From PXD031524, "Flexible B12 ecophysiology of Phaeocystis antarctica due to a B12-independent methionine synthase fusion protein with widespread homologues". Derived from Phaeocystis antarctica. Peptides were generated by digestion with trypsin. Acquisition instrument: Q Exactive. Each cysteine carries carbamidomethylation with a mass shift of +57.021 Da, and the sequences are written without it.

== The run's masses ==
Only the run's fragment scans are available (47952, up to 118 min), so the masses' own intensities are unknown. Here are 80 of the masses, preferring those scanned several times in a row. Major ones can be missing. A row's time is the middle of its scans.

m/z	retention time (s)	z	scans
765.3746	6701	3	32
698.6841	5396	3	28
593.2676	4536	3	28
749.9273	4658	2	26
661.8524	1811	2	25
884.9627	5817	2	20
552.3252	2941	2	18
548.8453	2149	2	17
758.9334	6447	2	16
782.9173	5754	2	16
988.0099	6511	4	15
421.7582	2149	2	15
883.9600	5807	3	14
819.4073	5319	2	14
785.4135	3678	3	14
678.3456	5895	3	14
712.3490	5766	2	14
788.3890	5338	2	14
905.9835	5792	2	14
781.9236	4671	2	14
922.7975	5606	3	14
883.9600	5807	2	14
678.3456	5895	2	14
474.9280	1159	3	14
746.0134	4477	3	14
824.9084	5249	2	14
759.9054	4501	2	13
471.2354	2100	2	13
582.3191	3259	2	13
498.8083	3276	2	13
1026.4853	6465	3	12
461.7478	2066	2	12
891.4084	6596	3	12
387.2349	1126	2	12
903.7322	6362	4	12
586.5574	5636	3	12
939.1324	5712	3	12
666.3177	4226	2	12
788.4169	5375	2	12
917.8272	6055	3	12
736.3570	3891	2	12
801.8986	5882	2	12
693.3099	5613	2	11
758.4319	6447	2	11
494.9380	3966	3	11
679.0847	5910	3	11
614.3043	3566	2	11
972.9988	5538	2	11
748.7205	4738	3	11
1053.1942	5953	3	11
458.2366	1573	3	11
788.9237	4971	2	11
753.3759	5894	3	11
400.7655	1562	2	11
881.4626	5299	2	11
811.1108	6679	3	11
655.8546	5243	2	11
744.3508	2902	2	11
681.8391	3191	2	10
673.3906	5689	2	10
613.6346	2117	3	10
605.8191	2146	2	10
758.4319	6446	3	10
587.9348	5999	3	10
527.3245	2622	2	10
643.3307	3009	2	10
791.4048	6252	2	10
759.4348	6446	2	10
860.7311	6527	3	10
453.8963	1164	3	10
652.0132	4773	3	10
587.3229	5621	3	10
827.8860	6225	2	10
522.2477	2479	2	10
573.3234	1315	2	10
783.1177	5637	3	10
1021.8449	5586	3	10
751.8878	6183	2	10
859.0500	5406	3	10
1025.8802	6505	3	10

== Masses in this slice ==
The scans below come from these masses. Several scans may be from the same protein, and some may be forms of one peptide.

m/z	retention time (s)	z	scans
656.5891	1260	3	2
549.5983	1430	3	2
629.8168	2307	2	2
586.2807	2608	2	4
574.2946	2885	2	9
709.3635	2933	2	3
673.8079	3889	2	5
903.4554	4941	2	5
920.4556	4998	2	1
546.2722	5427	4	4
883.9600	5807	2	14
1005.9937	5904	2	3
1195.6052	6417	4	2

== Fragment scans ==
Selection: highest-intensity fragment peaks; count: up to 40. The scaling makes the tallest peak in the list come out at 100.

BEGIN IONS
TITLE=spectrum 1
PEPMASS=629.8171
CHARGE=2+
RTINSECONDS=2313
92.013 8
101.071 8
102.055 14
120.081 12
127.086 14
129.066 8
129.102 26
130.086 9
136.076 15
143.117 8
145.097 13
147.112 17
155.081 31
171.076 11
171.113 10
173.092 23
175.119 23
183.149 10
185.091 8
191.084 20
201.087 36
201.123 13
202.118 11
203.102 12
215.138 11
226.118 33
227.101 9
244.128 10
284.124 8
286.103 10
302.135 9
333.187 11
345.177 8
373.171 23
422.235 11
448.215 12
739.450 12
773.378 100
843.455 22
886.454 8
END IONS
Interpreted peaks: {"imm E": 102.06, "a_2": 145.10, "b_2-H2O": 155.08, "b_2": 173.09, "y_1": 175.12, "int. AE": 201.09, "b_3-H2O": 226.12, "b_3": 244.13, "int. TAE-H2O": 284.12, "int. TAE": 302.14, "y_3": 333.19, "a_4": 345.18, "b_4": 373.17, "y_4": 448.22, "y_7": 773.38, "y_8": 886.45}
ID: ATAEIPLDDASR (prob. 0.99)
Protein: Sox C-terminal domain-containing protein (PANT1444_LOCUS6772, A0A7S0HJM6)

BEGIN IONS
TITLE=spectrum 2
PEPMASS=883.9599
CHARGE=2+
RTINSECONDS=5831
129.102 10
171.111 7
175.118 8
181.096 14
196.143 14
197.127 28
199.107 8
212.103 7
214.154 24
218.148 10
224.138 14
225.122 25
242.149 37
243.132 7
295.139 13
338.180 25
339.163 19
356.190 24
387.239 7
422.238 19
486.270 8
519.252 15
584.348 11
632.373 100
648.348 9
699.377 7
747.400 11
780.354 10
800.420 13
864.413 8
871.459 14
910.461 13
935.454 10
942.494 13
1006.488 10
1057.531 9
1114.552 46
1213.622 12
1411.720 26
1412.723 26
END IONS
Interpreted peaks: {"y_1-H2O": 129.10, "int. LG": 171.11, "int. PT-H2O": 181.10, "int. PT": 199.11, "int. NP": 212.10, "a_2": 214.15, "y_2": 218.15, "b_2-H2O": 224.14, "b_2-NH3": 225.12, "b_2": 242.15, "b_3-H2O": 338.18, "b_3-NH3": 339.16, "b_3": 356.19, "y_4": 422.24, "int. PLGFA": 486.27, "y_6": 632.37, "y_7": 747.40, "y_8": 910.46, "y_9": 1057.53, "y_10": 1114.55, "y_11": 1213.62, "y_13": 1411.72, "y_13 13C": 1412.72}
ID: QLNPTVGFYDPLGFAK (prob. 0.99)
Protein: Chlorophyll a-b binding protein, chloroplastic (PANT1444_LOCUS19389, A0A7S0I1Q4)

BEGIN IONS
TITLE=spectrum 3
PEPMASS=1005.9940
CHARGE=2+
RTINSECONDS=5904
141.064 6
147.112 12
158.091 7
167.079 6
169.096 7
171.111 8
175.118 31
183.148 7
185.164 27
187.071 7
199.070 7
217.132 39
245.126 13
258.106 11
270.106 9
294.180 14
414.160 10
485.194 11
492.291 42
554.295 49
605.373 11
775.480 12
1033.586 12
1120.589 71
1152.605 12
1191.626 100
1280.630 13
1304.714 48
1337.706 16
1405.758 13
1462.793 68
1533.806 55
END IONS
Interpreted peaks: {"y_1-NH3": 158.09, "int. AV": 171.11, "y_1": 175.12, "int. GE": 187.07, "int. GEA": 258.11, "b_5-CH4SO": 414.16, "b_6-CH4SO": 485.19, "y_4": 492.29, "y_5": 605.37, "y_7": 775.48, "y_10": 1120.59, "y_11": 1191.63, "y_12": 1304.71, "y_13": 1405.76, "y_14": 1462.79, "y_15": 1533.81}
ID: SGM(ox)GEAGTLASEEAVIGFLR (prob. 0.99)
Protein: Chlorophyll a-b binding protein, chloroplastic (PANT1444_LOCUS19389, A0A7S0I1Q4)

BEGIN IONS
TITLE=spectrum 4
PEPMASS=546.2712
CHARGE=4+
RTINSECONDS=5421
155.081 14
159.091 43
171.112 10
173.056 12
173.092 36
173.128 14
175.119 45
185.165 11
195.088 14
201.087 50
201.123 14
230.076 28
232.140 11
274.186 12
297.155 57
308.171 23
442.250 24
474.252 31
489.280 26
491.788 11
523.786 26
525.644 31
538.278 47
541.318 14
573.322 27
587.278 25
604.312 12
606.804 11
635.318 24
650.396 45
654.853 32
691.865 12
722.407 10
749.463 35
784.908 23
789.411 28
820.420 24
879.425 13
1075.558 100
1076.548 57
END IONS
Interpreted peaks: {"imm W": 159.09, "int. GI": 171.11, "b_2": 173.06, "int. AE-CO": 173.09, "y_1": 175.12, "int. GH": 195.09, "int. AE": 201.09, "b_3": 230.08, "y_2": 232.14, "int. LGH": 308.17, "y_4": 489.28, "y_9^2": 538.28, "y_5-NH3": 587.28, "y_5": 604.31, "y_10^2": 606.80, "y_11^2": 635.32, "y_12^2": 691.87, "y_13^2": 784.91, "y_14^2": 820.42, "y_7": 879.43, "y_9": 1075.56}
ID: GDGIAEAWLGHPVFQDKEGR (prob. 0.99)
Protein: Photosystem II CP47 reaction center protein (psbB, G9FIA1)

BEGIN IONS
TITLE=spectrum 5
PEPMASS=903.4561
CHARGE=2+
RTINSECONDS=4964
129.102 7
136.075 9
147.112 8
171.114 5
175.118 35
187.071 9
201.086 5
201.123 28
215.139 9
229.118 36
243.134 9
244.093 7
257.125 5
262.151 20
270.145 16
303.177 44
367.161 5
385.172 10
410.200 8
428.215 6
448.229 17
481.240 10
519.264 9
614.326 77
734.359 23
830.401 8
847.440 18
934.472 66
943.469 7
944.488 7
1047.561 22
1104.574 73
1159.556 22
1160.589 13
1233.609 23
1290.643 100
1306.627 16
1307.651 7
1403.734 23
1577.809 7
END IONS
Interpreted peaks: {"int. LG": 171.11, "y_1": 175.12, "int. GE": 187.07, "a_2": 201.12, "b_2": 229.12, "int. GEG": 244.09, "y_2": 262.15, "b_4-H2O": 385.17, "y_3": 448.23, "y_4": 519.26, "y_6": 734.36, "y_7-NH3": 830.40, "y_7": 847.44, "y_8": 934.47, "y_9": 1047.56, "y_10": 1104.57, "y_11": 1233.61, "y_12": 1290.64, "y_13": 1403.73, "y_15": 1577.81}
ID: VESSLGEGLSLSQAWSR (prob. 0.99)
Protein: Photosystem II CP47 reaction center protein (psbB, G9FIA1)

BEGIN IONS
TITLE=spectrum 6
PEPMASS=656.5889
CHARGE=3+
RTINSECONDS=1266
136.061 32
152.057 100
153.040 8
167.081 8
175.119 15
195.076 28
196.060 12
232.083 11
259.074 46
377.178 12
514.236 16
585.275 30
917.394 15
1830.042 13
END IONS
Interpreted peaks: {"y_1": 175.12, "b_2-H2O": 259.07, "y_3": 377.18, "y_4": 514.24, "y_5": 585.28, "y_8": 917.39}
ID: EM(ox)MDAQEAEANM(ox)AHSDR (prob. 0.80); or EMM(ox)DAQEAEANM(ox)AHSDR (prob. 0.05)
Localization is not certain.
Protein: Heat shock protein 70 (PANT1444_LOCUS20574, A0A7S0NFU7)

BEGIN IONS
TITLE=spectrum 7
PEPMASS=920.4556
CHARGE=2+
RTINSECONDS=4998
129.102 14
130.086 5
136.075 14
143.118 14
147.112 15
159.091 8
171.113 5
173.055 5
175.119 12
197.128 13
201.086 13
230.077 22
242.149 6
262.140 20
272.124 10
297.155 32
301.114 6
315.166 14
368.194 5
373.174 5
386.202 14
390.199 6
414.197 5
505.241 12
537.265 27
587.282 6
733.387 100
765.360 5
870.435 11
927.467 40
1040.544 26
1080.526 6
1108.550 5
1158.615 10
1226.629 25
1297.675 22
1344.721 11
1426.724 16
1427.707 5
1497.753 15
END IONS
Compared with scan 4, the neutral mass is about 342.16 Da lighter. Shared peaks include scan 4's b_2 and b_3. Moved by the same mass: that scan's y_7 to 537.27 (y_4 here), y_9 to 733.39 (y_6 here).
Interpreted peaks: {"y_1-H2O": 129.10, "y_1-NH3": 130.09, "int. GI-CO": 143.12, "y_1": 147.11, "imm W": 159.09, "int. GI": 171.11, "b_2": 173.06, "int. PV": 197.13, "int. AE": 201.09, "b_3": 230.08, "int. GIA": 242.15, "y_2": 262.14, "int. AEA": 272.12, "y_3-NH3": 373.17, "a_5": 386.20, "y_3": 390.20, "b_5": 414.20, "y_4": 537.27, "int. PVFQD": 587.28, "y_6": 733.39, "y_7": 870.44, "y_8": 927.47, "y_9": 1040.54, "y_10": 1226.63, "y_11": 1297.68, "y_12": 1426.72, "y_13": 1497.75}
ID: GDGIAEAWLGHPVFQDK (prob. 0.99)
Protein: Photosystem II CP47 reaction center protein (psbB, G9FIA1)

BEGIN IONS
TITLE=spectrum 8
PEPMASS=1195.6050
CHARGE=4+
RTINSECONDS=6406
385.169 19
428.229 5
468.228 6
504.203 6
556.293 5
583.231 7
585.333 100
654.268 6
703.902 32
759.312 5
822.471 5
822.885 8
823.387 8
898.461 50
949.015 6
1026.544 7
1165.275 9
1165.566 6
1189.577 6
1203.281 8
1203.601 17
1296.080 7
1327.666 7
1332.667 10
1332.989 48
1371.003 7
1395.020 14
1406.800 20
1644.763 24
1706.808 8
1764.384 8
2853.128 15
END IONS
Interpreted peaks: nothing assigned
ID: not identified

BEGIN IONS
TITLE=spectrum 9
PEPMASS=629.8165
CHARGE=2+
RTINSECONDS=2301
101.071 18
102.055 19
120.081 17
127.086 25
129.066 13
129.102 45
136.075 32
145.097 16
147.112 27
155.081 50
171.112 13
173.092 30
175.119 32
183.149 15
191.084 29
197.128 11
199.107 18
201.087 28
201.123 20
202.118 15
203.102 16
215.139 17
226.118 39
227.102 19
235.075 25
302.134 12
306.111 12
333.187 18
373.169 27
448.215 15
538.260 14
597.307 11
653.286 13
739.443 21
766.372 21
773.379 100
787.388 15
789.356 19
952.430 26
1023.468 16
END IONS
The same precursor as scan 1 and at about the same time. The peaks in common include scan 1's b_2, b_4, y_1, y_3, y_4 and y_7.
Interpreted peaks: {"imm E": 102.06, "a_2": 145.10, "b_2-H2O": 155.08, "b_2": 173.09, "y_1": 175.12, "b_3-H2O": 226.12, "int. TAE": 302.13, "y_3": 333.19, "b_4": 373.17, "y_4": 448.22, "y_7": 773.38}
ID: ATAEIPLDDASR (prob. 0.99)
Protein: Sox C-terminal domain-containing protein (PANT1444_LOCUS6772, A0A7S0HJM6)
Likely co-fragmented peptide: M(ox)SAGELDESFR (2+), giving b_2 235.08, b_3 306.11, y_4 538.26, y_5 653.29, y_6 766.37, y_8 952.43, y_9 1023.47

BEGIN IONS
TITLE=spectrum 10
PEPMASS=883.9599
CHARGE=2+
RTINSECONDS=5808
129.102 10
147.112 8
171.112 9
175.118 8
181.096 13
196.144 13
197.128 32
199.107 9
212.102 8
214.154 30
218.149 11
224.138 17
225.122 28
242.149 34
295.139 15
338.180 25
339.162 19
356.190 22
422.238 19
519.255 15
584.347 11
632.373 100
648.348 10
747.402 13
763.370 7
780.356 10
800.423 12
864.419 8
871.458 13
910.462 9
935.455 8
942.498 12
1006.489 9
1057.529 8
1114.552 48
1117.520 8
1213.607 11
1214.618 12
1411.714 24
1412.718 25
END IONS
Same precursor as scan 2 and at about the same time. The peaks in common include that scan's y_2, y_4, y_6, y_7, y_8, y_9, y_10 and y_13.
Interpreted peaks: {"y_1-H2O": 129.10, "y_1": 147.11, "int. LG": 171.11, "int. PT-H2O": 181.10, "int. PT": 199.11, "int. NP": 212.10, "a_2": 214.15, "y_2": 218.15, "b_2-H2O": 224.14, "b_2-NH3": 225.12, "b_2": 242.15, "b_3-H2O": 338.18, "b_3-NH3": 339.16, "b_3": 356.19, "y_4": 422.24, "y_6": 632.37, "y_7": 747.40, "y_8": 910.46, "y_9": 1057.53, "y_10": 1114.55, "b_10-H2O": 1117.52, "y_13": 1411.71, "y_13 13C": 1412.72}
ID: QLNPTVGFYDPLGFAK (prob. 0.99)
Protein: Chlorophyll a-b binding protein, chloroplastic (PANT1444_LOCUS19389, A0A7S0I1Q4)

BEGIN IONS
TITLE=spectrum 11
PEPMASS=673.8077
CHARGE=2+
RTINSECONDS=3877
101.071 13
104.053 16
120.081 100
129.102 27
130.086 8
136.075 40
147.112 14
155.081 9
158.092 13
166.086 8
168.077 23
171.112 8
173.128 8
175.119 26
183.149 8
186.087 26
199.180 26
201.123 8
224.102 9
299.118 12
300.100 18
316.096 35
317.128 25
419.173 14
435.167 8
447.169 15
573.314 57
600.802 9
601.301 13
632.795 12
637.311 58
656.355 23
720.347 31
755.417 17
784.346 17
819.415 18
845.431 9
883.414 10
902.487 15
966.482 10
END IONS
Interpreted peaks: {"a_1": 101.07, "imm M": 104.05, "imm F": 120.08, "a_2": 158.09, "b_2-H2O": 168.08, "y_1": 175.12, "b_2": 186.09, "b_3-H2O": 299.12, "b_3-NH3": 300.10, "b_3": 317.13, "b_4-NH3": 447.17, "y_5-CH4SO": 573.31, "y_5": 637.31, "y_6-CH4SO": 720.35, "y_6": 784.35, "y_7-CH4SO": 819.42, "y_7": 883.41, "y_8-CH4SO": 966.48}
ID: QGMFVM(ox)PFM(ox)AR (prob. 0.99)
Protein: Photosystem II CP47 reaction center protein (psbB, G9FIA1)

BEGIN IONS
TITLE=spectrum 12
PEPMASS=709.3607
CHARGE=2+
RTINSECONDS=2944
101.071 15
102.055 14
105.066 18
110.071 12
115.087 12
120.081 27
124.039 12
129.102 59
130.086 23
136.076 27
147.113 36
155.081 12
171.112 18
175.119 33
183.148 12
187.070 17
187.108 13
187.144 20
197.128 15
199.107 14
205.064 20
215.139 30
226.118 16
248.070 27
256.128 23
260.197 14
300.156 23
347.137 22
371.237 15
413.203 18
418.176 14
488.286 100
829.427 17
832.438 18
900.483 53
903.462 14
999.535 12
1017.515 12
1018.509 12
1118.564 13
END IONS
Interpreted peaks: {"imm E": 102.06, "imm F": 120.08, "y_1-H2O": 129.10, "y_1-NH3": 130.09, "y_1": 147.11, "a_2": 215.14, "b_3": 300.16, "int. PTVD": 413.20, "y_4": 488.29, "y_8": 900.48, "y_10": 1118.56}
ID: IEGM(ox)APTVDPPFK (prob. 0.85)
Protein: Heat shock protein 70 (PANT1444_LOCUS20574, A0A7S0NFU7)

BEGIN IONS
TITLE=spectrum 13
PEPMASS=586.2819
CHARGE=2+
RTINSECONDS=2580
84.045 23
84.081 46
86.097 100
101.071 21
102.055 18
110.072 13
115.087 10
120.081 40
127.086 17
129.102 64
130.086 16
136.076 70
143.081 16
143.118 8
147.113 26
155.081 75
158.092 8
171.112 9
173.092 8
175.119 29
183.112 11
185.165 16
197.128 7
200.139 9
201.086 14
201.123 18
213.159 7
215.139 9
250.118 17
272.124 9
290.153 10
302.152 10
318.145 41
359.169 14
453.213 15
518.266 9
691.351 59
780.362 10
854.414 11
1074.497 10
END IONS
Interpreted peaks: {"imm Q-NH3": 84.05, "imm Q": 101.07, "imm F": 120.08, "a_2": 127.09, "imm Y": 136.08, "b_2": 155.08, "y_1-NH3": 158.09, "y_1": 175.12, "a_3": 290.15, "b_3": 318.15, "y_6": 691.35, "y_7": 854.41, "y_9": 1074.50}
ID: PGYYPSFQGR (prob. 0.99)
Protein: Chlorophyll a-b binding protein, chloroplastic (PANT1444_LOCUS19389, A0A7S0I1Q4)

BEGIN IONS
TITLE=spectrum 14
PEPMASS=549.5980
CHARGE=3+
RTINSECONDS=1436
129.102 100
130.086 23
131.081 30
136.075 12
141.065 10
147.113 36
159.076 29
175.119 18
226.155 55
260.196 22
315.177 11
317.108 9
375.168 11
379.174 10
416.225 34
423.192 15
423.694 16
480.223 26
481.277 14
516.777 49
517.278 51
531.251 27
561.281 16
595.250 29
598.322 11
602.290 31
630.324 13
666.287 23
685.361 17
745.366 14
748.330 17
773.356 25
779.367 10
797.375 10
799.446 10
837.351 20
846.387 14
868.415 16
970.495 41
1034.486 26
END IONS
Interpreted peaks: {"a_2": 131.08, "b_2-H2O": 141.07, "b_2": 159.08, "y_1": 175.12, "y_3-CH4SO": 315.18, "int. SGGD": 317.11, "y_3": 379.17, "y_4-CH4SO": 416.23, "y_4": 480.22, "int. PKPSA": 481.28, "y_5-CH4SO": 531.25, "y_5": 595.25, "y_12-CH4SO^2": 598.32, "y_6-CH4SO": 602.29, "y_12^2": 630.32, "y_6": 666.29, "y_7": 779.37, "b_9": 797.38, "b_10": 868.42, "y_10-CH4SO": 970.50, "y_10": 1034.49}
ID: ASGGDPKPSALADTGM(ox)R (prob. 0.99)
Protein: Transmembrane protein (PANT1444_LOCUS8064, A0A7S0HL18)

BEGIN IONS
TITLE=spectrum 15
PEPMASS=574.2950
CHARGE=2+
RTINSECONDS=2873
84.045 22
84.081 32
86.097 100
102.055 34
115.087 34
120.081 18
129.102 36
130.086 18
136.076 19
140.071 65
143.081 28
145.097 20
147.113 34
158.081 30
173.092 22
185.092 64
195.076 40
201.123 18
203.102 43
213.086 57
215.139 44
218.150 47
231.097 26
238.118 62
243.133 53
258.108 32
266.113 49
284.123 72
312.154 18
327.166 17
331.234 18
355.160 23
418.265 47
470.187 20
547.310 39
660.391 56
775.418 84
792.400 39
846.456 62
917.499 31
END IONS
Interpreted peaks: {"imm E-H2O": 84.05, "imm K-NH3": 84.08, "imm L/I": 86.10, "a_1": 102.06, "int. AA-CO": 115.09, "y_1-H2O": 129.10, "y_1-NH3": 130.09, "int. AA": 143.08, "int. TA-CO": 145.10, "y_1": 147.11, "int. TA": 173.09, "y_2-NH3": 201.12, "a_2": 203.10, "b_2-H2O": 213.09, "int. LE-CO": 215.14, "y_2": 218.15, "b_2": 231.10, "int. LE": 243.13, "int. AAD": 258.11, "b_3-H2O": 284.12, "y_3": 331.23, "b_4-H2O": 355.16, "y_4": 418.27, "b_5-H2O": 470.19, "y_5": 547.31, "y_6": 660.39, "y_7": 775.42, "y_8": 846.46, "y_9": 917.50}
ID: ETAADLESLAK (prob. 0.99)
Protein: Chlorophyll a-b binding protein, chloroplastic (PANT1444_LOCUS19389, A0A7S0I1Q4)

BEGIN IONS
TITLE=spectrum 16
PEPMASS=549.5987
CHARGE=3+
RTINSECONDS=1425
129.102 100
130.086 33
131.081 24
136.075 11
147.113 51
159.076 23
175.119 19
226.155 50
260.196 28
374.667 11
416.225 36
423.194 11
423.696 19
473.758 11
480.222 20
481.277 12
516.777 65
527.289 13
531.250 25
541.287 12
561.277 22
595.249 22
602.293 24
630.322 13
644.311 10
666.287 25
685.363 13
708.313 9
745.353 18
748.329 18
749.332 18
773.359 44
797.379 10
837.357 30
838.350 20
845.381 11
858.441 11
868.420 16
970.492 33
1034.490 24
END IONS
The same precursor as scan 14 and at about the same time. Recurring here: that scan's b_9, b_10, y_1, y_4, y_5, y_6, y_10 and y_12^2.
Interpreted peaks: {"a_2": 131.08, "b_2": 159.08, "y_1": 175.12, "y_4-CH4SO": 416.23, "y_4": 480.22, "int. PKPSA": 481.28, "y_5-CH4SO": 531.25, "y_5": 595.25, "y_12^2": 630.32, "y_6": 666.29, "b_9": 797.38, "b_10": 868.42, "y_10-CH4SO": 970.49, "y_10": 1034.49}
ID: ASGGDPKPSALADTGM(ox)R (prob. 0.99)
Protein: Transmembrane protein (PANT1444_LOCUS8064, A0A7S0HL18)

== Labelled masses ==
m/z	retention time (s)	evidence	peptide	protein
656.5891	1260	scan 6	EM(ox)MDAQEAEANM(ox)AHSDR (site uncertain)	Heat shock protein 70 (A0A7S0NFU7)
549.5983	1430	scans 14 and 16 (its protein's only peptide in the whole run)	ASGGDPKPSALADTGM(ox)R	Transmembrane protein (A0A7S0HL18) (rests on one peptide)
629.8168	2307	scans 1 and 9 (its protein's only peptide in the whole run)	ATAEIPLDDASR	Sox C-terminal domain-containing protein (A0A7S0HJM6) (rests on one peptide)
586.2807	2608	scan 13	PGYYPSFQGR	Chlorophyll a-b binding protein, chloroplastic (A0A7S0I1Q4)
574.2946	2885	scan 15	ETAADLESLAK	Chlorophyll a-b binding protein, chloroplastic (A0A7S0I1Q4)
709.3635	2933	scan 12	IEGM(ox)APTVDPPFK	Heat shock protein 70 (A0A7S0NFU7)
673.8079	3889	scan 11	QGMFVM(ox)PFM(ox)AR	psbB
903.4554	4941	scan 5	VESSLGEGLSLSQAWSR	psbB
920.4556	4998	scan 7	GDGIAEAWLGHPVFQDK	psbB
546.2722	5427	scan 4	GDGIAEAWLGHPVFQDKEGR	psbB
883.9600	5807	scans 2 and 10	QLNPTVGFYDPLGFAK	Chlorophyll a-b binding protein, chloroplastic (A0A7S0I1Q4)
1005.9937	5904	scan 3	SGM(ox)GEAGTLASEEAVIGFLR	Chlorophyll a-b binding protein, chloroplastic (A0A7S0I1Q4)
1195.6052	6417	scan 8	unknown	-

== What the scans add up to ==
- Scans 2, 3, 10, 13 and 15: 4 peptides of Chlorophyll a-b binding protein, chloroplastic (PANT1444_LOCUS19389, A0A7S0I1Q4). These scans cover residues 52-98 and 201-210 of its 228 residues.
- Scans 4, 5, 7 and 11: 4 peptides of Photosystem II CP47 reaction center protein (psbB, G9FIA1). These scans cover residues 58-68, 288-304 and 333-352 of its 509 residues.
- Scans 6 and 12: 2 peptides of Heat shock protein 70 (PANT1444_LOCUS20574, A0A7S0NFU7). These scans cover residues 616-632 and 772-784 of its 858 residues.